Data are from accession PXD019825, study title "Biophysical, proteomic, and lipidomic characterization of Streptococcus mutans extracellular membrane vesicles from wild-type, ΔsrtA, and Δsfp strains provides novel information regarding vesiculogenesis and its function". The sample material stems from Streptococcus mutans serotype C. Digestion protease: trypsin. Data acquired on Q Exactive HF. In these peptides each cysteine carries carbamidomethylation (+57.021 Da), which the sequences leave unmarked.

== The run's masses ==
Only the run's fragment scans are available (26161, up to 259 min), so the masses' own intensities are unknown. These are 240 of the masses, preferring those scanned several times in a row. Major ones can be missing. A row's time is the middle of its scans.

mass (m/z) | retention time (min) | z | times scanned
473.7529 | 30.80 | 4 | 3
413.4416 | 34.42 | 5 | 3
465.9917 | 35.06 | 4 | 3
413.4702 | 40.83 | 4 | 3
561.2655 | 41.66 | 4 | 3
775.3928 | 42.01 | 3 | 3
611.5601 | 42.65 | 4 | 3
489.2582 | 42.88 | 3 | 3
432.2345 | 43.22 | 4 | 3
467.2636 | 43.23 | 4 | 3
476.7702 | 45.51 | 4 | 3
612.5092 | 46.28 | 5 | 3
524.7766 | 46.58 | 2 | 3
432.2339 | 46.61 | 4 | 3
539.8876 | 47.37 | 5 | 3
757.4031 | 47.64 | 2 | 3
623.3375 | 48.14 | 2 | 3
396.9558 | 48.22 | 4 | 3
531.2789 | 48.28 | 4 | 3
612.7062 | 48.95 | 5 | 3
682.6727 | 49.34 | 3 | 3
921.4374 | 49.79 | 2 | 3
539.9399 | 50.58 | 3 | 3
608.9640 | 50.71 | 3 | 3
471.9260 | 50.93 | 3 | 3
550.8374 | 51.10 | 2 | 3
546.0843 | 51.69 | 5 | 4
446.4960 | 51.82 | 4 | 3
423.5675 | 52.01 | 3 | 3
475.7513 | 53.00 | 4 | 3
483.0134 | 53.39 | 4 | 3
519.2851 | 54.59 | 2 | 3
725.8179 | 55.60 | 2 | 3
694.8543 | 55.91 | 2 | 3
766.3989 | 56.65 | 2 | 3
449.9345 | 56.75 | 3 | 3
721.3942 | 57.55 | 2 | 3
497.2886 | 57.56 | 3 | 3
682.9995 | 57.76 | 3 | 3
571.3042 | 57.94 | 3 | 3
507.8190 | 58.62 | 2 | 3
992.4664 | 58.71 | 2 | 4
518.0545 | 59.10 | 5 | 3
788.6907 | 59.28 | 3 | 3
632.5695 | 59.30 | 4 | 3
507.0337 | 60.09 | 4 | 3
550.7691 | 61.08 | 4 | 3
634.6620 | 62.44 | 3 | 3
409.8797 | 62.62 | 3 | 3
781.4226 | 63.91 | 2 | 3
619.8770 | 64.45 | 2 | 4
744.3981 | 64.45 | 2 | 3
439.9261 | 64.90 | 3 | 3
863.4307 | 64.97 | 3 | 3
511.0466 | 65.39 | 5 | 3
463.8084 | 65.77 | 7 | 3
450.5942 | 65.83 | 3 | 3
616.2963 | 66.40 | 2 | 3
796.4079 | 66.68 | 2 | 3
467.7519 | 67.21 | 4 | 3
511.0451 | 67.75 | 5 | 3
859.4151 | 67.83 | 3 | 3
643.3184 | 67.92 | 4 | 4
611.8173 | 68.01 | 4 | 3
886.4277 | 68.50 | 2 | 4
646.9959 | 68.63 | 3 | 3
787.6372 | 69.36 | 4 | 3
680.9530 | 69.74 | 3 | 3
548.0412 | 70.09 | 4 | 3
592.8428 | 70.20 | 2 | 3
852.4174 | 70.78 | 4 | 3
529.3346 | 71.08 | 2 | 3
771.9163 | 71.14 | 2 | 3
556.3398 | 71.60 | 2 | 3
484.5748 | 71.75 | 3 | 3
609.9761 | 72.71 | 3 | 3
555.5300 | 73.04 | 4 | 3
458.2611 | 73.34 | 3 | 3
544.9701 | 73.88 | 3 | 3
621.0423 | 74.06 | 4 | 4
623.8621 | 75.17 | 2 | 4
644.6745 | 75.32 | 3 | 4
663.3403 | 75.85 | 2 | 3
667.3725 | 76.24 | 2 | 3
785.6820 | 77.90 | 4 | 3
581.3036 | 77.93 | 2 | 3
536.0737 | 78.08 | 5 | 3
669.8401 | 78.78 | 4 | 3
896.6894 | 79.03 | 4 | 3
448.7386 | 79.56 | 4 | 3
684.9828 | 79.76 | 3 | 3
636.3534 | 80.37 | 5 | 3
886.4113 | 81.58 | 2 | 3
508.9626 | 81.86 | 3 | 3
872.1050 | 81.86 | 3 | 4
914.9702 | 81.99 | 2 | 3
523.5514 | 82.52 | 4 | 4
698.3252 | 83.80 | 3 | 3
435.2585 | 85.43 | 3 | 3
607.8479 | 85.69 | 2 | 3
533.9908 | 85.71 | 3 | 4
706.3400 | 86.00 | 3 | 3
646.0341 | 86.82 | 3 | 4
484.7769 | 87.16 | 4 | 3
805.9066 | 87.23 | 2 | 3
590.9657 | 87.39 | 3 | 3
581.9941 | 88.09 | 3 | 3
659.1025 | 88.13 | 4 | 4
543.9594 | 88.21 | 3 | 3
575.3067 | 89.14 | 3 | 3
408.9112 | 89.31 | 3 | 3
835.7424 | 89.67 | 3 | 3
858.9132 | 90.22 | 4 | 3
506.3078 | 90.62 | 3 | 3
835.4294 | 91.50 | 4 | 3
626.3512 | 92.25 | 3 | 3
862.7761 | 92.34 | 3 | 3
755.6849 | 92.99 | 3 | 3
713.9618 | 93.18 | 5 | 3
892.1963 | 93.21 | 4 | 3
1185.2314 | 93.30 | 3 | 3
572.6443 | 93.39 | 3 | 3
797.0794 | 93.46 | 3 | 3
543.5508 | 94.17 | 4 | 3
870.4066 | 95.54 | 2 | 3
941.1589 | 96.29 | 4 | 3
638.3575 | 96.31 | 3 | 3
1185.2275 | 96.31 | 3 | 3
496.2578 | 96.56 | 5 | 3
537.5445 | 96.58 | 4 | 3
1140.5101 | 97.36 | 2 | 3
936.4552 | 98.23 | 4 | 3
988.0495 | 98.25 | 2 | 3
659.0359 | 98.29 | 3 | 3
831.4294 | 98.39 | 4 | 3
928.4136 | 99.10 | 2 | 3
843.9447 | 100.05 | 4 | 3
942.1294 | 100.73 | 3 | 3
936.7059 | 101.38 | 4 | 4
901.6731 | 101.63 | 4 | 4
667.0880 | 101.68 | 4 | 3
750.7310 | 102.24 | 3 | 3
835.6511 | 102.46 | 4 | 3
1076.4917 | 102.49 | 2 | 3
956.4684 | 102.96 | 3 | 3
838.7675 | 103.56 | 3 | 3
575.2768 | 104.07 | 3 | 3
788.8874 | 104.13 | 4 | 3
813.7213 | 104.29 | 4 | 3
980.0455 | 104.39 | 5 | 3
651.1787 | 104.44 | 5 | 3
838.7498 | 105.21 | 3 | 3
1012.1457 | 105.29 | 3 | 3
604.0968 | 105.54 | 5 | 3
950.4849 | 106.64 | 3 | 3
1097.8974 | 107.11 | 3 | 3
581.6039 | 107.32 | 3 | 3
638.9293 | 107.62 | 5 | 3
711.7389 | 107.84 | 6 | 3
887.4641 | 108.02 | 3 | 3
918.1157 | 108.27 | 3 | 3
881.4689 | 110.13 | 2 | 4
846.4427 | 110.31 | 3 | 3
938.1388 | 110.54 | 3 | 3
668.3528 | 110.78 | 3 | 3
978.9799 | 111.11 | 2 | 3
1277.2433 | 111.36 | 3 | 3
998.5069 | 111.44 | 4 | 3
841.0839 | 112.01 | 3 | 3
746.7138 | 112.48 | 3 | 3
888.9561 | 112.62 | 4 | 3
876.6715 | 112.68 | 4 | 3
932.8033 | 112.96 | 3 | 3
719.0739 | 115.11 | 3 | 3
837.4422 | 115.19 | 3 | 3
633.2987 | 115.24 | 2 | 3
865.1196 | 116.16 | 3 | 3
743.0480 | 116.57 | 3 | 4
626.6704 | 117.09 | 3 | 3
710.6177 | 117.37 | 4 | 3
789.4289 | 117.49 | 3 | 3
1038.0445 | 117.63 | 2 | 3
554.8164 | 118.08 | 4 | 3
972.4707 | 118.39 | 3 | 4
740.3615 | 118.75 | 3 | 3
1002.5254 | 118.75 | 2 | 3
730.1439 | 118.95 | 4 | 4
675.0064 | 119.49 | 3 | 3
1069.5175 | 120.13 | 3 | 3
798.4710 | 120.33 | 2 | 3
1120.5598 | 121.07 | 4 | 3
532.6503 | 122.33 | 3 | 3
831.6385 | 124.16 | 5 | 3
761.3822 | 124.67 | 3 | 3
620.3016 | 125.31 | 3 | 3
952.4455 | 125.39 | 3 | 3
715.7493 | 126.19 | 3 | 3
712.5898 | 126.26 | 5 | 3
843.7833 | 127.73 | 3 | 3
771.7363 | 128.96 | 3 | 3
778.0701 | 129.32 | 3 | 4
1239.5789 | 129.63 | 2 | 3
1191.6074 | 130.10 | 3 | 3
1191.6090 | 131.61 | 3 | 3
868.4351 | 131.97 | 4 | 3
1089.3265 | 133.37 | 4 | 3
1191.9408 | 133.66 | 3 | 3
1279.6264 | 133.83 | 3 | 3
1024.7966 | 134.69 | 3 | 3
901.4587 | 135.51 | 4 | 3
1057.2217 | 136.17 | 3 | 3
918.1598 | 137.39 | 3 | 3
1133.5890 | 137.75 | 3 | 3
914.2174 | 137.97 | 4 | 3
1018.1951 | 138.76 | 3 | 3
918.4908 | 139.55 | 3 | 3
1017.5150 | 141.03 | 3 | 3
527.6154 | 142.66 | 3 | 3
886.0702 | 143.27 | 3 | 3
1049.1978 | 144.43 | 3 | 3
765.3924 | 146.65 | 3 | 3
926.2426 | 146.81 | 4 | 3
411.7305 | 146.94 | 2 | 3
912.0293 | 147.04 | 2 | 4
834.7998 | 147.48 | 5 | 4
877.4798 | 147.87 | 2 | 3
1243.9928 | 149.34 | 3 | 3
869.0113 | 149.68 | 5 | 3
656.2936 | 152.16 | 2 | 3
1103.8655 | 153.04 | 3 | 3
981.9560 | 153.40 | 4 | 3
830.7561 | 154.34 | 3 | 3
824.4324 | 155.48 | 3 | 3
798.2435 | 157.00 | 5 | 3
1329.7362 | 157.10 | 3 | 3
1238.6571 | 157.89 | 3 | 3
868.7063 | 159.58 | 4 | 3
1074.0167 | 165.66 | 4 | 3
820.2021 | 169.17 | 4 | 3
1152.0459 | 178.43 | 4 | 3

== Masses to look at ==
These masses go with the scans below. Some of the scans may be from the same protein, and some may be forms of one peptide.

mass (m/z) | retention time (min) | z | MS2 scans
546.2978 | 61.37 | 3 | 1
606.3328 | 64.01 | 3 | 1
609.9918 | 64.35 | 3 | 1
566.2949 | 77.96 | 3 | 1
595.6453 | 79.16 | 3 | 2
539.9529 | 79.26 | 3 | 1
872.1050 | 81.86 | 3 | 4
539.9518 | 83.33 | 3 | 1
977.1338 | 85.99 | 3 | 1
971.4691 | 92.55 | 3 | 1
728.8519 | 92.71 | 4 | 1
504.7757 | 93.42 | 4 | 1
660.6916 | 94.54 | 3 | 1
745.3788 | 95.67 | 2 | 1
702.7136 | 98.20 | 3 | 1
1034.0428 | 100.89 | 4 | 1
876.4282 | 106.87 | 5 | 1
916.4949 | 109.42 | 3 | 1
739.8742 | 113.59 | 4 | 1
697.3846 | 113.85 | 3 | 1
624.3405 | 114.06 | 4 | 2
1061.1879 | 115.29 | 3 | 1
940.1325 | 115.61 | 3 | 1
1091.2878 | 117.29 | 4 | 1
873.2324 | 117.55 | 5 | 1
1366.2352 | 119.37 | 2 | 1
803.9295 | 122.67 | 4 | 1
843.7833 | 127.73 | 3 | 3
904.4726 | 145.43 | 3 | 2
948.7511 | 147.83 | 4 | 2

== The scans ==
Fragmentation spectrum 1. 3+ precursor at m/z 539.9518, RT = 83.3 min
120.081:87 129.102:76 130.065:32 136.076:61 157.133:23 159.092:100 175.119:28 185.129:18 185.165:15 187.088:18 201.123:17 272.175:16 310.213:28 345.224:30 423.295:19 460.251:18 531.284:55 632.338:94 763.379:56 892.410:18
Top candidate: KIADIWQMTADAVR
Match probability: 90%
Protein: Carbamoyl phosphate synthase large chain (carB, Q8DUP3)
What each peak is:
120.081 87 unassigned
129.102 76 unassigned
130.065 32 unassigned
136.076 61 unassigned
157.133 23 internal IA-CO
159.092 100 imm(W)
175.119 28 y1
185.129 18 internal IA
185.165 15 unassigned
187.088 18 unassigned
201.123 17 unassigned
272.175 16 unassigned
310.213 28 unassigned
345.224 30 y3
423.295 19 unassigned
460.251 18 y4
531.284 55 y5
632.338 94 y6
763.379 56 y7
892.410 18 unassigned

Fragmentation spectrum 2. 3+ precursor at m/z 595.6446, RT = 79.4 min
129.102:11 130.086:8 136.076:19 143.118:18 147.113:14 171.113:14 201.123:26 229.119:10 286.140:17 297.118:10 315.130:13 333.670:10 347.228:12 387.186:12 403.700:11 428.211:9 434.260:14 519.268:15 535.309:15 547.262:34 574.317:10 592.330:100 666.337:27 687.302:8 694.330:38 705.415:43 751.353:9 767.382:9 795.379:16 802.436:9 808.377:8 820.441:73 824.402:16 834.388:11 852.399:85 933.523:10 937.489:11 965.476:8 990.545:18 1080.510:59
Top candidate: ARDGFFTGLDIGTSSIK
Match probability: 99%
Protein: Cell division protein FtsA (ftsA, A0AAX1JZP4)
What each peak is:
129.102 11 y1-H2O
130.086 8 y1-NH3
136.076 19 unassigned
143.118 18 internal GL-CO
147.113 14 y1
171.113 14 internal GL
201.123 26 internal SI
229.119 10 internal LD
286.140 17 internal GLD
297.118 10 unassigned
315.130 13 unassigned
333.670 10 unassigned
347.228 12 y3
387.186 12 internal TGLD
403.700 11 unassigned
428.211 9 unassigned
434.260 14 y4
519.268 15 a5
535.309 15 y5
547.262 34 b5
574.317 10 y6-H2O
592.330 100 y6
666.337 27 a6
687.302 8 unassigned
694.330 38 b6
705.415 43 y7
751.353 9 unassigned
767.382 9 a7
795.379 16 b7
802.436 9 y8-H2O
808.377 8 unassigned
820.441 73 y8
824.402 16 a8
834.388 11 b8-H2O
852.399 85 b8
933.523 10 y9
937.489 11 a9
965.476 8 b9
990.545 18 y10
1080.510 59 b10

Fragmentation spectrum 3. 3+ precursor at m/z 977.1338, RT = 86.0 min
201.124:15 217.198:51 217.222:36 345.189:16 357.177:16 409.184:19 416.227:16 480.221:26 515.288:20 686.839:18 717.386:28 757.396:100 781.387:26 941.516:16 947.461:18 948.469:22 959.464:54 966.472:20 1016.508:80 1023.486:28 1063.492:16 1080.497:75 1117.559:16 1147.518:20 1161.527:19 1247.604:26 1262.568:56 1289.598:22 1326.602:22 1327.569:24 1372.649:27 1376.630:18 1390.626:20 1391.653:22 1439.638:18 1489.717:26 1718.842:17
Top candidate: SVLNEGEREFGATVIDMGGGQTTVASM[Oxidation]R picked at isotope +1
Match probability: 90%
Protein: Cell division protein FtsA (ftsA, A0AAX1JZP4)
What each peak is:
201.124 15 unassigned
217.198 51 unassigned
217.222 36 unassigned
345.189 16 y3-CH4SO
357.177 16 internal LNE
409.184 19 y3
416.227 16 unassigned
480.221 26 y4
515.288 20 y5-CH4SO
686.839 18 b13-H2O(2+)
717.386 28 y7-CH4SO
757.396 100 unassigned
781.387 26 y7
941.516 16 unassigned
947.461 18 unassigned
948.469 22 y9-H2O
959.464 54 unassigned
966.472 20 y9
1016.508 80 y11-CH4SO
1023.486 28 y10
1063.492 16 y11-NH3
1080.497 75 y11
1117.559 16 unassigned
1147.518 20 unassigned
1161.527 19 b10
1247.604 26 unassigned
1262.568 56 y13-CH4SO
1289.598 22 b12
1326.602 22 y13
1327.569 24 unassigned
1372.649 27 b13-H2O
1376.630 18 unassigned
1390.626 20 b13
1391.653 22 unassigned
1439.638 18 y14
1489.717 26 b14
1718.842 17 unassigned

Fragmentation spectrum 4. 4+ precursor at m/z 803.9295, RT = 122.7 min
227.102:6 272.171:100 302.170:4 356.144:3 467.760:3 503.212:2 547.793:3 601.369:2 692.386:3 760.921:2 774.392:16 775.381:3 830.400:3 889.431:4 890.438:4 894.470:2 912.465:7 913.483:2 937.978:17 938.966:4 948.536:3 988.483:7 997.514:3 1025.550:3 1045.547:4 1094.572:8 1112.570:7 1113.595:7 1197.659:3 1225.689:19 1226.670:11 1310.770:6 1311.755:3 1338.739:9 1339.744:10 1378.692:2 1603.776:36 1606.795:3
Top candidate: SITPEREVISLIPEEFIVDGFQGIRDPR
Match probability: 90%
Protein: Cell division protein FtsA (ftsA, A0AAX1JZP4)
What each peak is:
227.102 6 internal PE
272.171 100 y2
302.170 4 b3
356.144 3 internal PEE
467.760 3 unassigned
503.212 2 internal PEEF
547.793 3 b10-H2O(2+)
601.369 2 unassigned
692.386 3 unassigned
760.921 2 unassigned
774.392 16 unassigned
775.381 3 unassigned
830.400 3 unassigned
889.431 4 y15(2+)
890.438 4 unassigned
894.470 2 b8-H2O
912.465 7 b8
913.483 2 unassigned
937.978 17 y16(2+)
938.966 4 unassigned
948.536 3 unassigned
988.483 7 unassigned
997.514 3 unassigned
1025.550 3 b9
1045.547 4 y9
1094.572 8 y19(2+)
1112.570 7 unassigned
1113.595 7 unassigned
1197.659 3 unassigned
1225.689 19 b11
1226.670 11 unassigned
1310.770 6 a12
1311.755 3 unassigned
1338.739 9 b12
1339.744 10 b12 M+1
1378.692 2 unassigned
1603.776 36 unassigned
1606.795 3 unassigned

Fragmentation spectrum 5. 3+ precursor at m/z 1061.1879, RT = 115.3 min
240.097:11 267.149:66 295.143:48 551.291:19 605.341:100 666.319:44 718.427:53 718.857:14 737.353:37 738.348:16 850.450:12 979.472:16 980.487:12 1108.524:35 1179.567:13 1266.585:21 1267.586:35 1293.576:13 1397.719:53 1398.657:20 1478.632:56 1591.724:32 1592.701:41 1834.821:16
Top candidate: FFAENNLEAVLVNKLGEDDDNDIPAYVR picked at isotope +1
Match probability: 50%
Protein: Carbamoyl phosphate synthase large chain (carB, Q8DUP3), if the peptide is right
What each peak is:
240.097 11 unassigned
267.149 66 a2
295.143 48 b2
551.291 19 unassigned
605.341 100 y5
666.319 44 unassigned
718.427 53 y6
718.857 14 unassigned
737.353 37 unassigned
738.348 16 unassigned
850.450 12 unassigned
979.472 16 unassigned
980.487 12 unassigned
1108.524 35 b20-H2O(2+)
1179.567 13 unassigned
1266.585 21 unassigned
1267.586 35 unassigned
1293.576 13 unassigned
1397.719 53 unassigned
1398.657 20 unassigned
1478.632 56 y13
1591.724 32 y14
1592.701 41 unassigned
1834.821 16 unassigned

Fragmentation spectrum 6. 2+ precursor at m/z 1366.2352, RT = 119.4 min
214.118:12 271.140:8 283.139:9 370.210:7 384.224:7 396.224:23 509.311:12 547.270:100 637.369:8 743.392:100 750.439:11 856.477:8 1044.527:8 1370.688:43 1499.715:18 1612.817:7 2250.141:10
Top candidate: VNVGLPANLLQIEPTQGMIPVPSESK
Match probability: 90%
Protein: Cell division protein FtsA (ftsA, A0AAX1JZP4)
What each peak is:
214.118 12 b2
271.140 8 internal NVG
283.139 9 internal PAN
370.210 7 b4
384.224 7 internal NVGL
396.224 23 internal LPAN
509.311 12 unassigned
547.270 100 y5
637.369 8 internal PANLLQ
743.392 100 y7
750.439 11 unassigned
856.477 8 y8
1044.527 8 y10
1370.688 43 y13
1499.715 18 y14
1612.817 7 y15
2250.141 10 unassigned

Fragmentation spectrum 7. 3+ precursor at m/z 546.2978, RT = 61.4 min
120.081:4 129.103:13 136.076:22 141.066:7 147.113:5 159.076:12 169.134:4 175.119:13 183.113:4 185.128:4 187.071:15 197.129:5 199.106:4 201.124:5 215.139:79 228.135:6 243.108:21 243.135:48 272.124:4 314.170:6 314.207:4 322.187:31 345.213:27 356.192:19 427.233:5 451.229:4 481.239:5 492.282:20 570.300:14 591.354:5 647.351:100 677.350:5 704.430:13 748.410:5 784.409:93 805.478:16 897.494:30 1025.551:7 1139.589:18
Top candidate: LEAAINQIHPVEFR
Match probability: 99%
Protein: Gamma-glutamyl phosphate reductase (proA, Q8DVM9)
What each peak is:
120.081 4 imm(F)
129.103 13 unassigned
136.076 22 unassigned
141.066 7 unassigned
147.113 5 unassigned
159.076 12 unassigned
169.134 4 internal PV-CO
175.119 13 y1
183.113 4 unassigned
185.128 4 internal AI
187.071 15 unassigned
197.129 5 internal PV
199.106 4 unassigned
201.124 5 unassigned
215.139 79 a2
228.135 6 internal IN
243.108 21 internal NQ
243.135 48 b2
272.124 4 internal EAA
314.170 6 b3
314.207 4 unassigned
322.187 31 y2
345.213 27 unassigned
356.192 19 internal INQ
427.233 5 unassigned
451.229 4 y3
481.239 5 unassigned
492.282 20 unassigned
570.300 14 y9(2+)
591.354 5 unassigned
647.351 100 y5
677.350 5 unassigned
704.430 13 unassigned
748.410 5 unassigned
784.409 93 y6
805.478 16 unassigned
897.494 30 y7
1025.551 7 y8
1139.589 18 y9

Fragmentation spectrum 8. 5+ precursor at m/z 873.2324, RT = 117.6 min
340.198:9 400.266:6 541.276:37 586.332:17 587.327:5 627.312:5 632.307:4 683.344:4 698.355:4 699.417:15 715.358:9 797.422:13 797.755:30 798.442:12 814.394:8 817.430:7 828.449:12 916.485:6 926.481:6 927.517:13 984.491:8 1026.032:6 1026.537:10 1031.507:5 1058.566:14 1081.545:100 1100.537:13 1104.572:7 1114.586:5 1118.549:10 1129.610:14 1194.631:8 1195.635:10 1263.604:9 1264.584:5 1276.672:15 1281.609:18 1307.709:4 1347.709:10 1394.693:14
Top candidate: ASPDHPVLVDSYLVGSECEVDAISDGKDVLIPGIMEHIER
Match probability: 90%
Protein: Carbamoyl phosphate synthase large chain (carB, Q8DUP3)
What each peak is:
340.198 9 unassigned
400.266 6 unassigned
541.276 37 y9(2+)
586.332 17 unassigned
587.327 5 unassigned
627.312 5 unassigned
632.307 4 b12-H2O(2+)
683.344 4 y5
698.355 4 unassigned
699.417 15 unassigned
715.358 9 unassigned
797.422 13 unassigned
797.755 30 unassigned
798.442 12 unassigned
814.394 8 y6
817.430 7 b8
828.449 12 unassigned
916.485 6 b9
926.481 6 unassigned
927.517 13 unassigned
984.491 8 y8
1026.032 6 unassigned
1026.537 10 unassigned
1031.507 5 b10
1058.566 14 unassigned
1081.545 100 y9
1100.537 13 b11-H2O
1104.572 7 y20(2+)
1114.586 5 unassigned
1118.549 10 b11
1129.610 14 unassigned
1194.631 8 y10
1195.635 10 y10 M+1
1263.604 9 b12-H2O
1264.584 5 unassigned
1276.672 15 unassigned
1281.609 18 b12
1307.709 4 y11
1347.709 10 unassigned
1394.693 14 b13

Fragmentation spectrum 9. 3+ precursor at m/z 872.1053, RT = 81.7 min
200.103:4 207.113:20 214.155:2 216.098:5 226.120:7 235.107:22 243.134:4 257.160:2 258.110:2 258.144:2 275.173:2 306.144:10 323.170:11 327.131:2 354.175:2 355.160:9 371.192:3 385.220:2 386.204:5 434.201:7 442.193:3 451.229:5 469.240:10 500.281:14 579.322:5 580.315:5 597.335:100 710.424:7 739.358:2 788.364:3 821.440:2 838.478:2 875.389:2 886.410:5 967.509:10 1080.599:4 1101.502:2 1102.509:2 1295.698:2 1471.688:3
Top candidate: SFAQPQESTTLESQLEQLPPQQK
Match probability: 99%
Protein: Cell division protein FtsA (ftsA, A0AAX1JZP4)
What each peak is:
200.103 4 internal AQ
207.113 20 a2
214.155 2 unassigned
216.098 5 internal SQ
226.120 7 internal QP
235.107 22 b2
243.134 4 internal LE
257.160 2 y2-H2O
258.110 2 internal QE
258.144 2 y2-NH3
275.173 2 y2
306.144 10 b3
323.170 11 internal PPQ
327.131 2 unassigned
354.175 2 internal QPQ
355.160 9 internal PQE
371.192 3 internal QLE
385.220 2 y3-H2O
386.204 5 y3-NH3
434.201 7 b4
442.193 3 internal PQES
451.229 5 internal PPQQ
469.240 10 unassigned
500.281 14 y4
579.322 5 unassigned
580.315 5 y5-NH3
597.335 100 y5
710.424 7 y6
739.358 2 unassigned
788.364 3 b7
821.440 2 y7-NH3
838.478 2 y7
875.389 2 b8
886.410 5 unassigned
967.509 10 y8
1080.599 4 y9
1101.502 2 unassigned
1102.509 2 unassigned
1295.698 2 y11
1471.688 3 unassigned

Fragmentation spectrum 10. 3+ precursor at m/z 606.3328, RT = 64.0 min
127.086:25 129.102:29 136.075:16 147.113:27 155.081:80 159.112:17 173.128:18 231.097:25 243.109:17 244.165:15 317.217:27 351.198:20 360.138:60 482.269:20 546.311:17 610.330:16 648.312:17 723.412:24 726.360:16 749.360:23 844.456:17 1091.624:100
Top candidate: GPVTEEIPASILQTHPK
Match probability: 90%
Protein: Glucosamine-6-phosphate deaminase (nagB, Q8DV70)
What each peak is:
127.086 25 a2
129.102 29 y1-H2O
136.075 16 unassigned
147.113 27 y1
155.081 80 b2
159.112 17 unassigned
173.128 18 unassigned
231.097 25 internal TE
243.109 17 unassigned
244.165 15 y2
317.217 27 unassigned
351.198 20 unassigned
360.138 60 internal TEE
482.269 20 y4
546.311 17 y10(2+)
610.330 16 y5
648.312 17 unassigned
723.412 24 y6
726.360 16 b7
749.360 23 unassigned
844.456 17 unassigned
1091.624 100 y10

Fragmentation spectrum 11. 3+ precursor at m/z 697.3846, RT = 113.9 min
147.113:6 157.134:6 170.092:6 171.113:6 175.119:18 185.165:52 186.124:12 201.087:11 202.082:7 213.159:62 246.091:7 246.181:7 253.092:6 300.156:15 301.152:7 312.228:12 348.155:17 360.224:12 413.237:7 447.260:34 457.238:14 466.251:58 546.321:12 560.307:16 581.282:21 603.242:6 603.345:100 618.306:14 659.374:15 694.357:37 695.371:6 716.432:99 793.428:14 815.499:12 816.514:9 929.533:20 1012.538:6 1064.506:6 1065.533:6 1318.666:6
Top candidate: VLVAEFINGSMNVIGVSNVK
Match probability: 99%
Protein: Cell division protein FtsA (ftsA, A0AAX1JZP4)
What each peak is:
147.113 6 y1
157.134 6 unassigned
170.092 6 unassigned
171.113 6 internal VA
175.119 18 unassigned
185.165 52 a2
186.124 12 unassigned
201.087 11 internal AE
202.082 7 internal SN
213.159 62 b2
246.091 7 internal MN
246.181 7 y2
253.092 6 unassigned
300.156 15 internal VAE
301.152 7 internal VSN
312.228 12 b3
348.155 17 internal AEF
360.224 12 y3
413.237 7 internal LVAE
447.260 34 y4
457.238 14 unassigned
466.251 58 unassigned
546.321 12 y5
560.307 16 unassigned
581.282 21 unassigned
603.242 6 unassigned
603.345 100 y6
618.306 14 unassigned
659.374 15 b6
694.357 37 unassigned
695.371 6 unassigned
716.432 99 y7
793.428 14 unassigned
815.499 12 y8
816.514 9 unassigned
929.533 20 y9
1012.538 6 b10-H2O
1064.506 6 unassigned
1065.533 6 unassigned
1318.666 6 y13
Another precursor seems to contribute: ALHDNFSIKEGLM[Oxidation]TTIHAYTGDQMVLDGPHR, 5+, precursor 697.54. Ions: 175.119 y1 | 466.251 y4 | 581.282 y5 | 694.357 y6 | 793.428 y7

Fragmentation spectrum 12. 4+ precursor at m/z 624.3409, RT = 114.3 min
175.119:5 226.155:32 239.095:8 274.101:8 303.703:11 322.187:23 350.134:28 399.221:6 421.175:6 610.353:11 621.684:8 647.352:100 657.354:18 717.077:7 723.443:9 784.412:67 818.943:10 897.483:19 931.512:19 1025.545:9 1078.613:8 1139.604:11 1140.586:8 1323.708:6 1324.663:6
Relative to scan 7, the neutral mass is about 857.46 Da heavier. The peaks in common include scan 7's y1, y2, y5, y6, y7, y8 and y9.
Top candidate: VASDFLPKLEAAINQIHPVEFR
Match probability: 90%
Protein: Gamma-glutamyl phosphate reductase (proA, Q8DVM9)
What each peak is:
175.119 5 y1
226.155 32 internal PK
239.095 8 unassigned
274.101 8 internal ASD
303.703 11 unassigned
322.187 23 y2
350.134 28 internal SDF
399.221 6 unassigned
421.175 6 unassigned
610.353 11 internal PKLEAA
621.684 8 unassigned
647.352 100 y5
657.354 18 unassigned
717.077 7 unassigned
723.443 9 unassigned
784.412 67 y6
818.943 10 y14(2+)
897.483 19 y7
931.512 19 y16(2+)
1025.545 9 y8
1078.613 8 unassigned
1139.604 11 y9
1140.586 8 unassigned
1323.708 6 y11
1324.663 6 unassigned

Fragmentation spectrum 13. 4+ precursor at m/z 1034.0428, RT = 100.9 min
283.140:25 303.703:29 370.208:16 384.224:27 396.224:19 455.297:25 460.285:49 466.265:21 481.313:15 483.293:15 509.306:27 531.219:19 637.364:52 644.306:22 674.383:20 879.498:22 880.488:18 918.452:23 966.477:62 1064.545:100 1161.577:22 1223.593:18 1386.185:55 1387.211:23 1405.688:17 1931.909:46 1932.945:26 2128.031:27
Top candidate: VNVGLPANLLQIEPTQGM[Oxidation]IPVPSESKEIKDEDVDSVVR picked at isotope +1
Match probability: 30%
Other candidates: VNVGLPAN[Deamidated]LLQIEPTQGM[Oxidation]IPVPSESKEIKDEDVDSVVR - 25%
The 1 Da shift has two readings: isotope or deamidation.
Protein: Cell division protein FtsA (ftsA, A0AAX1JZP4), if the peptide is right
What each peak is, taking the likeliest candidate:
283.140 25 internal PAN
303.703 29 unassigned
370.208 16 b4
384.224 27 internal NVGL
396.224 19 internal LPAN
455.297 25 a5
460.285 49 y4
466.265 21 b5-NH3
481.313 15 unassigned
483.293 15 b5
509.306 27 internal PANLL
531.219 19 internal PTQGM[Oxidation]
637.364 52 internal PANLLQ
644.306 22 internal PTQGM[Oxidation]I
674.383 20 y6
879.498 22 unassigned
880.488 18 unassigned
918.452 23 y8
966.477 62 y17(2+)
1064.545 100 y19(2+)
1161.577 22 y10
1223.593 18 unassigned
1386.185 55 y25(2+)
1387.211 23 unassigned
1405.688 17 unassigned
1931.909 46 unassigned
1932.945 26 unassigned
2128.031 27 unassigned

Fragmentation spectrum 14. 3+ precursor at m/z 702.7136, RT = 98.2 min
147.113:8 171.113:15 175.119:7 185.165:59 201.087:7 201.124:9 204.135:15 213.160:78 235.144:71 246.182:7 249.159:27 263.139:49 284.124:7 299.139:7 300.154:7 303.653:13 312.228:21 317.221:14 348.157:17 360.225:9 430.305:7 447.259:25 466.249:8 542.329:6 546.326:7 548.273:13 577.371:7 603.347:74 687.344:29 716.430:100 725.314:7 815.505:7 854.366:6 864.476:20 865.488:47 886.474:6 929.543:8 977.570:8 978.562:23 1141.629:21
Compared with scan 11, this peptide measures about 15.99 Da heavier. The peaks in common include scan 11's y2, y3, y4, y5, y6, y7, y8 and y9.
Top candidate: VLVAEFINGSM[Oxidation]NVIGVSNVK
Match probability: 99%
Protein: Cell division protein FtsA (ftsA, A0AAX1JZP4)
What each peak is:
147.113 8 y1
171.113 15 internal VA
175.119 7 unassigned
185.165 59 a2
201.087 7 internal AE
201.124 9 unassigned
204.135 15 unassigned
213.160 78 b2
235.144 71 unassigned
246.182 7 y2
249.159 27 unassigned
263.139 49 unassigned
284.124 7 unassigned
299.139 7 unassigned
300.154 7 internal VAE
303.653 13 unassigned
312.228 21 b3
317.221 14 unassigned
348.157 17 internal AEF
360.225 9 y3
430.305 7 unassigned
447.259 25 y4
466.249 8 unassigned
542.329 6 unassigned
546.326 7 y5
548.273 13 unassigned
577.371 7 unassigned
603.347 74 y6
687.344 29 unassigned
716.430 100 y7
725.314 7 unassigned
815.505 7 y8
854.366 6 unassigned
864.476 20 unassigned
865.488 47 unassigned
886.474 6 unassigned
929.543 8 y9
977.570 8 unassigned
978.562 23 unassigned
1141.629 21 unassigned

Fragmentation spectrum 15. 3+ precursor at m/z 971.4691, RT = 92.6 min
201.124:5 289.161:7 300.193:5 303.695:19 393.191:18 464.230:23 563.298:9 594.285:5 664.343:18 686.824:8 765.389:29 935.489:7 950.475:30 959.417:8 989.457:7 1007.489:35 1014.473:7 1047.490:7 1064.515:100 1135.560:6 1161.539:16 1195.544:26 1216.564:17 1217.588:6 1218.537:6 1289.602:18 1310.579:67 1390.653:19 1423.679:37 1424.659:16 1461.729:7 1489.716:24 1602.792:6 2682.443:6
Top candidate: SVLNEGEREFGATVIDMGGGQTTVASMR
Match probability: 98%
Protein: Cell division protein FtsA (ftsA, A0AAX1JZP4)
What each peak is:
201.124 5 internal TV
289.161 7 unassigned
300.193 5 b3
303.695 19 unassigned
393.191 18 y3
464.230 23 y4
563.298 9 y5
594.285 5 unassigned
664.343 18 y6
686.824 8 b13-H2O(2+)
765.389 29 y7
935.489 7 unassigned
950.475 30 y9
959.417 8 unassigned
989.457 7 unassigned
1007.489 35 y10
1014.473 7 b9
1047.490 7 y11-NH3
1064.515 100 y11
1135.560 6 unassigned
1161.539 16 b10
1195.544 26 y12
1216.564 17 b24-NH3(2+)
1217.588 6 unassigned
1218.537 6 unassigned
1289.602 18 b12
1310.579 67 y13
1390.653 19 b13
1423.679 37 y14
1424.659 16 unassigned
1461.729 7 a14
1489.716 24 b14
1602.792 6 b15
2682.443 6 unassigned

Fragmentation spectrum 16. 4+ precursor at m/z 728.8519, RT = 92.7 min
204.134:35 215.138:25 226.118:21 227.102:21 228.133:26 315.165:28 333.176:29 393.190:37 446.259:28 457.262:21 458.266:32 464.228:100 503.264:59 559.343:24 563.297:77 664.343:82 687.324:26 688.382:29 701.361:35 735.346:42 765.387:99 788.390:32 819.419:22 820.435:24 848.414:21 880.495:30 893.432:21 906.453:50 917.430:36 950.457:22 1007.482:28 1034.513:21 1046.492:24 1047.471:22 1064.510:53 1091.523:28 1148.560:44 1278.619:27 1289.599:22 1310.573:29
Same neutral mass as scan 15, in a different charge state and at about the same time. The peaks in common include that scan's y4, y5, y6, y7, y9, y10, y11 and y13.
Top candidate: SVLNEGEREFGATVIDMGGGQTTVASMR
Match probability: 90%
Protein: Cell division protein FtsA (ftsA, A0AAX1JZP4)
What each peak is:
204.134 35 unassigned
215.138 25 unassigned
226.118 21 unassigned
227.102 21 unassigned
228.133 26 internal LN
315.165 28 unassigned
333.176 29 unassigned
393.190 37 y3
446.259 28 unassigned
457.262 21 unassigned
458.266 32 unassigned
464.228 100 y4
503.264 59 unassigned
559.343 24 unassigned
563.297 77 y5
664.343 82 y6
687.324 26 b13-NH3(2+)
688.382 29 unassigned
701.361 35 unassigned
735.346 42 unassigned
765.387 99 y7
788.390 32 unassigned
819.419 22 unassigned
820.435 24 unassigned
848.414 21 unassigned
880.495 30 unassigned
893.432 21 y8
906.453 50 unassigned
917.430 36 unassigned
950.457 22 y9
1007.482 28 y10
1034.513 21 unassigned
1046.492 24 y11-H2O
1047.471 22 y11-NH3
1064.510 53 y11
1091.523 28 unassigned
1148.560 44 unassigned
1278.619 27 unassigned
1289.599 22 b12
1310.573 29 y13
Another precursor seems to contribute: ADKFSWISTGGGASMELLEGK, 3+, precursor 728.69. Ions: 204.134 y2 | 315.165 b3 | 333.176 y3 | 446.259 y4 | 559.343 y5 | 688.382 y6 | 735.346 b6 | 819.419 y7 | 906.453 y8 | 1034.513 y10 | 1148.560 y12

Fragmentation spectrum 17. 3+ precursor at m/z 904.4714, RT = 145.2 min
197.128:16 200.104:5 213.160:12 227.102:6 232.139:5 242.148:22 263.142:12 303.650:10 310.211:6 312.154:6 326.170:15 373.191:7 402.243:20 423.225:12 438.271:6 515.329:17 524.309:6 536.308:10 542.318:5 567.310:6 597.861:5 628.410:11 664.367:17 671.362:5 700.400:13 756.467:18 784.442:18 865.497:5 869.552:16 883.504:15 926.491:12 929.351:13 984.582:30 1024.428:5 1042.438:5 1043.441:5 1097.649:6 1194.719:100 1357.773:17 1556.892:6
Top candidate: ETEYYDQILAQYPIDLQILGIGR
Match probability: 99%
Protein: Glucosamine-6-phosphate deaminase (nagB, Q8DV70)
What each peak is:
197.128 16 unassigned
200.104 5 internal AQ
213.160 12 unassigned
227.102 6 unassigned
232.139 5 y2
242.148 22 internal QI
263.142 12 unassigned
303.650 10 unassigned
310.211 6 unassigned
312.154 6 unassigned
326.170 15 internal PID
373.191 7 unassigned
402.243 20 y4
423.225 12 unassigned
438.271 6 unassigned
515.329 17 y5
524.309 6 unassigned
536.308 10 unassigned
542.318 5 unassigned
567.310 6 internal PIDLQ
597.861 5 y11(2+)
628.410 11 y6
664.367 17 unassigned
671.362 5 unassigned
700.400 13 unassigned
756.467 18 y7
784.442 18 unassigned
865.497 5 unassigned
869.552 16 y8
883.504 15 y16-NH3(2+)
926.491 12 unassigned
929.351 13 b7
984.582 30 y9
1024.428 5 b8-H2O
1042.438 5 b8
1043.441 5 b8 M+1
1097.649 6 y10
1194.719 100 y11
1357.773 17 y12
1556.892 6 y14

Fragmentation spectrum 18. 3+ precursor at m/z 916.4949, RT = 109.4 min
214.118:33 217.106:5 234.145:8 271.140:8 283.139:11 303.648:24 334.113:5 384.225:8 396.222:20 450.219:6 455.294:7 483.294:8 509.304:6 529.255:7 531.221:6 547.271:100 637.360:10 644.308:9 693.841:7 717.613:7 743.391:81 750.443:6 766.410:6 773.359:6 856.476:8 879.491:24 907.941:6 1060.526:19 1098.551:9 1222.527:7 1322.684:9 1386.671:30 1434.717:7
Relative to scan 6, this peptide measures about 16.01 Da heavier. The peaks in common include that scan's b2, y5, y7 and y8. Moved by the same mass: that scan's y10 to 1060.526, y13 to 1386.671.
Top candidate: VNVGLPANLLQIEPTQGM[Oxidation]IPVPSESK
Match probability: 90%
Protein: Cell division protein FtsA (ftsA, A0AAX1JZP4)
What each peak is:
214.118 33 b2
217.106 5 unassigned
234.145 8 y2
271.140 8 internal NVG
283.139 11 internal PAN
303.648 24 unassigned
334.113 5 unassigned
384.225 8 internal NVGL
396.222 20 internal LPAN
450.219 6 y4
455.294 7 a5
483.294 8 b5
509.304 6 internal PANLL
529.255 7 y5-H2O
531.221 6 internal PTQGM[Oxidation]
547.271 100 y5
637.360 10 unassigned
644.308 9 internal PTQGM[Oxidation]I
693.841 7 y13(2+)
717.613 7 unassigned
743.391 81 y7
750.443 6 unassigned
766.410 6 unassigned
773.359 6 unassigned
856.476 8 y8
879.491 24 unassigned
907.941 6 unassigned
1060.526 19 y10
1098.551 9 unassigned
1222.527 7 unassigned
1322.684 9 y13-CH4SO
1386.671 30 y13
1434.717 7 unassigned

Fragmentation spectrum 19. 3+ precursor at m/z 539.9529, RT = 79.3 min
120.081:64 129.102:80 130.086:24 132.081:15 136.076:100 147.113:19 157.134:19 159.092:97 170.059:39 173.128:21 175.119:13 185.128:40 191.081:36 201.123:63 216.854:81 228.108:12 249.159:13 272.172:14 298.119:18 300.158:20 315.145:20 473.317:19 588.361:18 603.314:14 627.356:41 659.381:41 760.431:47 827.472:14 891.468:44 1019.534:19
Top candidate: IADIWQMTADAVRK
Match probability: 99%
Protein: Carbamoyl phosphate synthase large chain (carB, Q8DUP3)
What each peak is:
120.081 64 unassigned
129.102 80 y1-H2O
130.086 24 y1-NH3
132.081 15 unassigned
136.076 100 unassigned
147.113 19 y1
157.134 19 a2
159.092 97 imm(W)
170.059 39 unassigned
173.128 21 unassigned
175.119 13 unassigned
185.128 40 b2
191.081 36 unassigned
201.123 63 unassigned
216.854 81 unassigned
228.108 12 unassigned
249.159 13 unassigned
272.172 14 unassigned
298.119 18 unassigned
300.158 20 b3
315.145 20 unassigned
473.317 19 y4
588.361 18 unassigned
603.314 14 y10(2+)
627.356 41 unassigned
659.381 41 y6
760.431 47 y7
827.472 14 unassigned
891.468 44 y8
1019.534 19 y9

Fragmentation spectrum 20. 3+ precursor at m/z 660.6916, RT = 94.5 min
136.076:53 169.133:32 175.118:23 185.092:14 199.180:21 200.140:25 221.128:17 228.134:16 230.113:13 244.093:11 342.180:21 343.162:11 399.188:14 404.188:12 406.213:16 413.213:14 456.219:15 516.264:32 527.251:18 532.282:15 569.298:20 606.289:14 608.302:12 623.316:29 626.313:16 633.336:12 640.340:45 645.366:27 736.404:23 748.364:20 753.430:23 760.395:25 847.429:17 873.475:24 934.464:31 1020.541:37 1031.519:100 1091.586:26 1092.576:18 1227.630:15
Top candidate: NINNIAIPVPSVDQVMQK
Match probability: 99%
Protein: LPXTG cell wall anchor domain-containing protein (IGS65_002790, A0AAX1K404)
What each peak is:
136.076 53 unassigned
169.133 32 unassigned
175.118 23 unassigned
185.092 14 internal PS
199.180 21 unassigned
200.140 25 a2
221.128 17 unassigned
228.134 16 b2
230.113 13 unassigned
244.093 11 internal DQ
342.180 21 b3
343.162 11 internal VDQ
399.188 14 internal PSVD
404.188 12 unassigned
406.213 16 y3
413.213 14 internal NNIA
456.219 15 b4
516.264 32 y9(2+)
527.251 18 unassigned
532.282 15 unassigned
569.298 20 b5
606.289 14 unassigned
608.302 12 unassigned
623.316 29 b6-NH3
626.313 16 internal PSVDQV
633.336 12 y5
640.340 45 b6
645.366 27 unassigned
736.404 23 b7-NH3
748.364 20 y6
753.430 23 b7
760.395 25 unassigned
847.429 17 y7
873.475 24 unassigned
934.464 31 y8
1020.541 37 unassigned
1031.519 100 y9
1091.586 26 unassigned
1092.576 18 unassigned
1227.630 15 y11

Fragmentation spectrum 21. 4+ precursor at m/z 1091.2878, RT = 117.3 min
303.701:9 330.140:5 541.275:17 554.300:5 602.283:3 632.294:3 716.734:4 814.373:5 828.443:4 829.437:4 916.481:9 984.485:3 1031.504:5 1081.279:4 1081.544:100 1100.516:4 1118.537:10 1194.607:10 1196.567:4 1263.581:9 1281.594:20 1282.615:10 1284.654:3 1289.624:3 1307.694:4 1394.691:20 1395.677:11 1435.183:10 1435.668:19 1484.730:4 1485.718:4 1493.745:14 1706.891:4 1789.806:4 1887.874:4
The same neutral mass as scan 8, in a different charge state and at about the same time. The peaks in common include scan 8's b11, b12, b13, y8, y9, y9(2+), y10 and y11.
Top candidate: ASPDHPVLVDSYLVGSECEVDAISDGKDVLIPGIMEHIER
Match probability: 90%
Protein: Carbamoyl phosphate synthase large chain (carB, Q8DUP3)
What each peak is:
303.701 9 unassigned
330.140 5 unassigned
541.275 17 y9(2+)
554.300 5 y4
602.283 3 unassigned
632.294 3 b12-H2O(2+)
716.734 4 unassigned
814.373 5 y6
828.443 4 unassigned
829.437 4 unassigned
916.481 9 b9
984.485 3 y8
1031.504 5 b10
1081.279 4 unassigned
1081.544 100 y9
1100.516 4 b11-H2O
1118.537 10 b11
1194.607 10 y10
1196.567 4 unassigned
1263.581 9 b12-H2O
1281.594 20 b12
1282.615 10 unassigned
1284.654 3 unassigned
1289.624 3 y23-H2O(2+)
1307.694 4 y11
1394.691 20 b13
1395.677 11 unassigned
1435.183 10 y26(2+)
1435.668 19 unassigned
1484.730 4 y27(2+)
1485.718 4 unassigned
1493.745 14 b14
1706.891 4 y15
1789.806 4 unassigned
1887.874 4 unassigned

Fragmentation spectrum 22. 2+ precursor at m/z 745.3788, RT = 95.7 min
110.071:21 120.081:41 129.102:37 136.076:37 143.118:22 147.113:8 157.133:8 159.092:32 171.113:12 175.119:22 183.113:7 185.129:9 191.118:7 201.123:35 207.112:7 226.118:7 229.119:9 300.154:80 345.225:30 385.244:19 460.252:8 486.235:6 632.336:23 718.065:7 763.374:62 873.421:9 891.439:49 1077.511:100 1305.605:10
Compared with scan 1, the neutral mass is about 128.09 Da lighter. Recurring here: that scan's y1, y3, y4, y6 and y7.
Top candidate: IADIWQMTADAVR
Match probability: 99%
Protein: Carbamoyl phosphate synthase large chain (carB, Q8DUP3)
What each peak is:
110.071 21 unassigned
120.081 41 unassigned
129.102 37 unassigned
136.076 37 unassigned
143.118 22 internal AV-CO
147.113 8 unassigned
157.133 8 a2
159.092 32 imm(W)
171.113 12 internal AV
175.119 22 y1
183.113 7 unassigned
185.129 9 b2
191.118 7 unassigned
201.123 35 internal DI-CO
207.112 7 unassigned
226.118 7 unassigned
229.119 9 internal DI
300.154 80 b3
345.225 30 y3
385.244 19 unassigned
460.252 8 y4
486.235 6 internal ADIW
632.336 23 y6
718.065 7 unassigned
763.374 62 y7
873.421 9 y8-H2O
891.439 49 y8
1077.511 100 y9
1305.605 10 y11

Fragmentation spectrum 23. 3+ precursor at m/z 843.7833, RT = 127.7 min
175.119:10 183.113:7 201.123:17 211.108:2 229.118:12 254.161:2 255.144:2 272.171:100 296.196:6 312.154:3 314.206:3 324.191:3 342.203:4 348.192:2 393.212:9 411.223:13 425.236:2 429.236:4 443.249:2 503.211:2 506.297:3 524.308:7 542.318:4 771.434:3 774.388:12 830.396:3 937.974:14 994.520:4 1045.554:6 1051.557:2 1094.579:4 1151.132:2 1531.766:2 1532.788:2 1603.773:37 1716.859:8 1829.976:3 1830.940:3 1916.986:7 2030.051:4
Against scan 4, this peptide measures about 683.36 Da lighter. The peaks in common include scan 4's y2, y9, y16(2+) and y19(2+). Shifted by that mass: that scan's b11 to 542.318 (b5 here).
Top candidate: EVISLIPEEFIVDGFQGIRDPR
Match probability: 90%
Protein: Cell division protein FtsA (ftsA, A0AAX1JZP4)
What each peak is:
175.119 10 y1
183.113 7 unassigned
201.123 17 a2
211.108 2 b2-H2O
229.118 12 b2
254.161 2 y2-H2O
255.144 2 y2-NH3
272.171 100 y2
296.196 6 unassigned
312.154 3 unassigned
314.206 3 a3
324.191 3 b3-H2O
342.203 4 b3
348.192 2 unassigned
393.212 9 unassigned
411.223 13 b4-H2O
425.236 2 unassigned
429.236 4 b4
443.249 2 unassigned
503.211 2 internal PEEF
506.297 3 unassigned
524.308 7 b5-H2O
542.318 4 b5
771.434 3 unassigned
774.388 12 unassigned
830.396 3 unassigned
937.974 14 y16(2+)
994.520 4 y17(2+)
1045.554 6 y9
1051.557 2 unassigned
1094.579 4 y19(2+)
1151.132 2 unassigned
1531.766 2 unassigned
1532.788 2 unassigned
1603.773 37 unassigned
1716.859 8 unassigned
1829.976 3 unassigned
1830.940 3 unassigned
1916.986 7 unassigned
2030.051 4 unassigned

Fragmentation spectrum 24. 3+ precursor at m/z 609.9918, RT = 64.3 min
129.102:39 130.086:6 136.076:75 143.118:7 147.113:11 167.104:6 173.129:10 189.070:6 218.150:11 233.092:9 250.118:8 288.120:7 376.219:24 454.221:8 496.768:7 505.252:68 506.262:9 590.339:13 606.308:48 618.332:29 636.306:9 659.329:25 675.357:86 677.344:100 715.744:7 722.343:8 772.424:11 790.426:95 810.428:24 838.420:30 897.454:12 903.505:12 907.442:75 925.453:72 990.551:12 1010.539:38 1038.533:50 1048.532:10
Top candidate: RFSNIGYSILATEGTAK
Match probability: 99%
Protein: Carbamoyl phosphate synthase large chain (carB, Q8DUP3)
What each peak is:
129.102 39 y1-H2O
130.086 6 y1-NH3
136.076 75 imm(Y)
143.118 7 unassigned
147.113 11 y1
167.104 6 unassigned
173.129 10 unassigned
189.070 6 unassigned
218.150 11 y2
233.092 9 unassigned
250.118 8 unassigned
288.120 7 internal TEG
376.219 24 y4
454.221 8 b8-H2O(2+)
496.768 7 unassigned
505.252 68 b4
506.262 9 unassigned
590.339 13 a5
606.308 48 y6
618.332 29 b5
636.306 9 unassigned
659.329 25 y7-H2O
675.357 86 b6
677.344 100 y7
715.744 7 unassigned
722.343 8 unassigned
772.424 11 y8-H2O
790.426 95 y8
810.428 24 a7
838.420 30 b7
897.454 12 a8
903.505 12 y9
907.442 75 b8-H2O
925.453 72 b8
990.551 12 y10
1010.539 38 a9
1038.533 50 b9
1048.532 10 unassigned

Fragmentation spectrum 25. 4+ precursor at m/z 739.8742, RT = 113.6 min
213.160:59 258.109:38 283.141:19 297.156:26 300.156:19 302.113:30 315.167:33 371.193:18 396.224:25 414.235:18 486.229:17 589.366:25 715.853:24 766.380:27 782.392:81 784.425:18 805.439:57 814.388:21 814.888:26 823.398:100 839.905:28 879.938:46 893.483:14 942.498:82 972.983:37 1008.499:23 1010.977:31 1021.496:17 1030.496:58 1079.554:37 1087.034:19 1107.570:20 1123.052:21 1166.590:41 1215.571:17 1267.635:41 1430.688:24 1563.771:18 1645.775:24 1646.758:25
Top candidate: IVNSLGEAIDWINTYTSHHSESIITR
Match probability: 99%
Protein: Gamma-glutamyl phosphate reductase (proA, Q8DVM9)
What each peak is:
213.160 59 b2
258.109 38 internal GEA
283.141 19 unassigned
297.156 26 internal NSL-H2O
300.156 19 internal LGE
302.113 30 internal DW
315.167 33 internal NSL
371.193 18 internal LGEA
396.224 25 b4-H2O
414.235 18 b4
486.229 17 unassigned
589.366 25 y5
715.853 24 y12(2+)
766.380 27 y13(2+)
782.392 81 unassigned
784.425 18 b8
805.439 57 y7
814.388 21 y14-H2O(2+)
814.888 26 y14-NH3(2+)
823.398 100 y14(2+)
839.905 28 unassigned
879.938 46 y15(2+)
893.483 14 unassigned
942.498 82 y8
972.983 37 y16(2+)
1008.499 23 unassigned
1010.977 31 unassigned
1021.496 17 y17-H2O(2+)
1030.496 58 y17(2+)
1079.554 37 y9
1087.034 19 y18(2+)
1107.570 20 unassigned
1123.052 21 unassigned
1166.590 41 y10
1215.571 17 y21(2+)
1267.635 41 y11
1430.688 24 y12
1563.771 18 unassigned
1645.775 24 y14
1646.758 25 unassigned

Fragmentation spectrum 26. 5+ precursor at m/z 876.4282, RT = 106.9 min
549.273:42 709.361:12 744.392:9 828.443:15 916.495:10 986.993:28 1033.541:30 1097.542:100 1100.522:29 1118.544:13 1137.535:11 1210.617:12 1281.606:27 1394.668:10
Compared with scan 8, this peptide measures about 15.98 Da heavier. Recurring here: scan 8's b9, b11, b12 and b13. Shifted by that mass, divided by the ion's charge: scan 8's y9 to 1097.542, y9(2+) to 549.273, y10 to 1210.617.
Top candidate: ASPDHPVLVDSYLVGSECEVDAISDGKDVLIPGIM[Oxidation]EHIER
Match probability: 60%
Protein: Carbamoyl phosphate synthase large chain (carB, Q8DUP3), if the peptide is right
What each peak is:
549.273 42 y9(2+)
709.361 12 unassigned
744.392 9 unassigned
828.443 15 unassigned
916.495 10 b9
986.993 28 unassigned
1033.541 30 y9-CH4SO
1097.542 100 y9
1100.522 29 b11-H2O
1118.544 13 b11
1137.535 11 unassigned
1210.617 12 y10
1281.606 27 b12
1394.668 10 b13

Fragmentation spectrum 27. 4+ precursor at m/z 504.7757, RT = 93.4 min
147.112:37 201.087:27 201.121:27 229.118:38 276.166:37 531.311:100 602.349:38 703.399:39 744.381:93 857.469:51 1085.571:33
Top candidate: SSGVKDGIIIDIDTAAEAIK
Match probability: 90%
Protein: Cell division protein FtsA (ftsA, A0AAX1JZP4)
What each peak is:
147.112 37 y1
201.087 27 internal AE
201.121 27 internal ID-CO
229.118 38 internal ID
276.166 37 unassigned
531.311 100 y5
602.349 38 y6
703.399 39 y7
744.381 93 b8
857.469 51 b9
1085.571 33 b11

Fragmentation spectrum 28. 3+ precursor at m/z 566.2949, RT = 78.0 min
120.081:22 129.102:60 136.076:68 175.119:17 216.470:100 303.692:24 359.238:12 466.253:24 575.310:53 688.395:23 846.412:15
Top candidate: AQDDRLFYLSEAIR
Match probability: 90%
Protein: Carbamoyl phosphate synthase large chain (carB, Q8DUP3)
What each peak is:
120.081 22 imm(F)
129.102 60 unassigned
136.076 68 imm(Y)
175.119 17 y1
216.470 100 unassigned
303.692 24 unassigned
359.238 12 y3
466.253 24 unassigned
575.310 53 y5
688.395 23 y6
846.412 15 b7

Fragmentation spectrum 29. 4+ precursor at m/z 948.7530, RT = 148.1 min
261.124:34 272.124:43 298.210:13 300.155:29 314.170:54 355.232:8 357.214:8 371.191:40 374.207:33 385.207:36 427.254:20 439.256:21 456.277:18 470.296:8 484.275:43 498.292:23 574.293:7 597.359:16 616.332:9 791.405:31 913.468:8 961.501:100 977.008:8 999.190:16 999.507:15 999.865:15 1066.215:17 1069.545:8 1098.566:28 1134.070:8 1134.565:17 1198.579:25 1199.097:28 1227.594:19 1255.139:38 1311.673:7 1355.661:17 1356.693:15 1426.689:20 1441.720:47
Top candidate: VAEALLAELPYILEENAKDVALAQEHGISAIMVDR
Match probability: 99%
Protein: Gamma-glutamyl phosphate reductase (proA, Q8DVM9)
What each peak is:
261.124 34 internal PY
272.124 43 internal AEA
298.210 13 internal ALL
300.155 29 b3
314.170 54 internal EAL
355.232 8 internal VALA
357.214 8 unassigned
371.191 40 b4
374.207 33 internal LPY
385.207 36 internal AEAL
427.254 20 internal EALL
439.256 21 unassigned
456.277 18 a5
470.296 8 unassigned
484.275 43 b5
498.292 23 unassigned
574.293 7 unassigned
597.359 16 b6
616.332 9 internal PYILE
791.405 31 y7
913.468 8 unassigned
961.501 100 y9
977.008 8 y18(2+)
999.190 16 y27(3+)
999.507 15 unassigned
999.865 15 unassigned
1066.215 17 unassigned
1069.545 8 y20(2+)
1098.566 28 y10
1134.070 8 y21(2+)
1134.565 17 y21(2+) M+1
1198.579 25 y22(2+)
1199.097 28 unassigned
1227.594 19 y11
1255.139 38 y23(2+)
1311.673 7 y24(2+)
1355.661 17 y12
1356.693 15 unassigned
1426.689 20 y13
1441.720 47 y26(2+)

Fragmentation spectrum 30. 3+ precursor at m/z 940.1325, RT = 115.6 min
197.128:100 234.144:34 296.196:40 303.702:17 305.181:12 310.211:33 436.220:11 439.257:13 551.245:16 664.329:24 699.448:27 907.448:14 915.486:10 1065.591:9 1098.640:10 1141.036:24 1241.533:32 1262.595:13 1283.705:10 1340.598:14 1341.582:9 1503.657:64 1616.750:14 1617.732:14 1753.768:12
Top candidate: VPVIETGVGNVHIYVDEFADLDMASK
Match probability: 99%
Protein: Gamma-glutamyl phosphate reductase (proA, Q8DVM9)
What each peak is:
197.128 100 b2
234.144 34 y2
296.196 40 b3
303.702 17 unassigned
305.181 12 y3
310.211 33 internal PVI
436.220 11 y4
439.257 13 unassigned
551.245 16 y5
664.329 24 y6
699.448 27 unassigned
907.448 14 unassigned
915.486 10 unassigned
1065.591 9 b11
1098.640 10 unassigned
1141.036 24 y21(2+)
1241.533 32 y11
1262.595 13 unassigned
1283.705 10 unassigned
1340.598 14 y12
1341.582 9 unassigned
1503.657 64 y13
1616.750 14 y14
1617.732 14 unassigned
1753.768 12 unassigned

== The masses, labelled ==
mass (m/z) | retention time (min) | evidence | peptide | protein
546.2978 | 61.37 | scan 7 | LEAAINQIHPVEFR | proA
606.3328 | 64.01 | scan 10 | GPVTEEIPASILQTHPK | nagB
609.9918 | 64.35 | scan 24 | RFSNIGYSILATEGTAK | carB
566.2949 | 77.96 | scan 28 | AQDDRLFYLSEAIR | carB
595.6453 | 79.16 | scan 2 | ARDGFFTGLDIGTSSIK | ftsA
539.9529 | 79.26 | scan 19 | IADIWQMTADAVRK | carB
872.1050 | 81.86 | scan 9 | SFAQPQESTTLESQLEQLPPQQK | ftsA
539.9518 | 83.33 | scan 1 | KIADIWQMTADAVR | carB
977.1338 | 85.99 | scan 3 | SVLNEGEREFGATVIDMGGGQTTVASM[Oxidation]R picked at isotope +1 | ftsA
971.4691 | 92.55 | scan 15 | SVLNEGEREFGATVIDMGGGQTTVASMR | ftsA
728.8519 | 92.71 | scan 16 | SVLNEGEREFGATVIDMGGGQTTVASMR | ftsA
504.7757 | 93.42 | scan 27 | SSGVKDGIIIDIDTAAEAIK | ftsA
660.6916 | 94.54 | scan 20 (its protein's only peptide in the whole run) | NINNIAIPVPSVDQVMQK | LPXTG cell wall anchor domain-containing protein (A0AAX1K404) (rests on one peptide)
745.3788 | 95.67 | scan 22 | IADIWQMTADAVR | carB
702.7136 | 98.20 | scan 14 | VLVAEFINGSM[Oxidation]NVIGVSNVK | ftsA
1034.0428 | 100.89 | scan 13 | VNVGLPANLLQIEPTQGM[Oxidation]IPVPSESKEIKDEDVDSVVR picked at isotope +1 (only a guess) | ftsA, if the peptide is right
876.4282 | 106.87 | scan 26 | ASPDHPVLVDSYLVGSECEVDAISDGKDVLIPGIM[Oxidation]EHIER (uncertain) | carB, if the peptide is right
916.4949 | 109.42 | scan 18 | VNVGLPANLLQIEPTQGM[Oxidation]IPVPSESK | ftsA
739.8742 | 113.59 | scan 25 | IVNSLGEAIDWINTYTSHHSESIITR | proA
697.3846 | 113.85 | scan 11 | VLVAEFINGSMNVIGVSNVK | ftsA
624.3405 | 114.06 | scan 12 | VASDFLPKLEAAINQIHPVEFR | proA
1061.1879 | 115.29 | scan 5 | FFAENNLEAVLVNKLGEDDDNDIPAYVR picked at isotope +1 (only a guess) | carB, if the peptide is right
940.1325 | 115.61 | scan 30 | VPVIETGVGNVHIYVDEFADLDMASK | proA
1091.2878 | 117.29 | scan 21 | ASPDHPVLVDSYLVGSECEVDAISDGKDVLIPGIMEHIER | carB
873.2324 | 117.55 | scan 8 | ASPDHPVLVDSYLVGSECEVDAISDGKDVLIPGIMEHIER | carB
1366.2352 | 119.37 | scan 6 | VNVGLPANLLQIEPTQGMIPVPSESK | ftsA
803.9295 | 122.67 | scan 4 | SITPEREVISLIPEEFIVDGFQGIRDPR | ftsA
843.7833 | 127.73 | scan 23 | EVISLIPEEFIVDGFQGIRDPR | ftsA
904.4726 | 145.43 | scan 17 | ETEYYDQILAQYPIDLQILGIGR | nagB
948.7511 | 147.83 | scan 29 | VAEALLAELPYILEENAKDVALAQEHGISAIMVDR | proA

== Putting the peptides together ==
- Scans 1, 8, 19, 21, 22, 24 and 28: 6 peptides of Carbamoyl phosphate synthase large chain (carB, Q8DUP3). These scans cover residues 427-440, 494-508, 736-775 and 956-972 of its 1059 residues. Scans 5 and 26 may belong here too.
- Scans 2, 3, 4, 6, 9, 11, 14, 15, 16, 18, 23 and 27: 8 peptides of Cell division protein FtsA (ftsA, A0AAX1JZP4). These scans cover residues 2-58, 75-100, 118-145, 193-220 and 409-431 of its 453 residues. Scan 13 may belong here too.
- Scans 7, 12, 25, 29 and 30: 5 peptides of Gamma-glutamyl phosphate reductase (proA, Q8DVM9). These scans cover residues 33-67, 217-242, 267-288 and 321-346 of its 416 residues.
- Scans 10 and 17: 2 peptides of Glucosamine-6-phosphate deaminase (nagB, Q8DV70). These scans cover residues 105-127 and 204-220 of its 233 residues.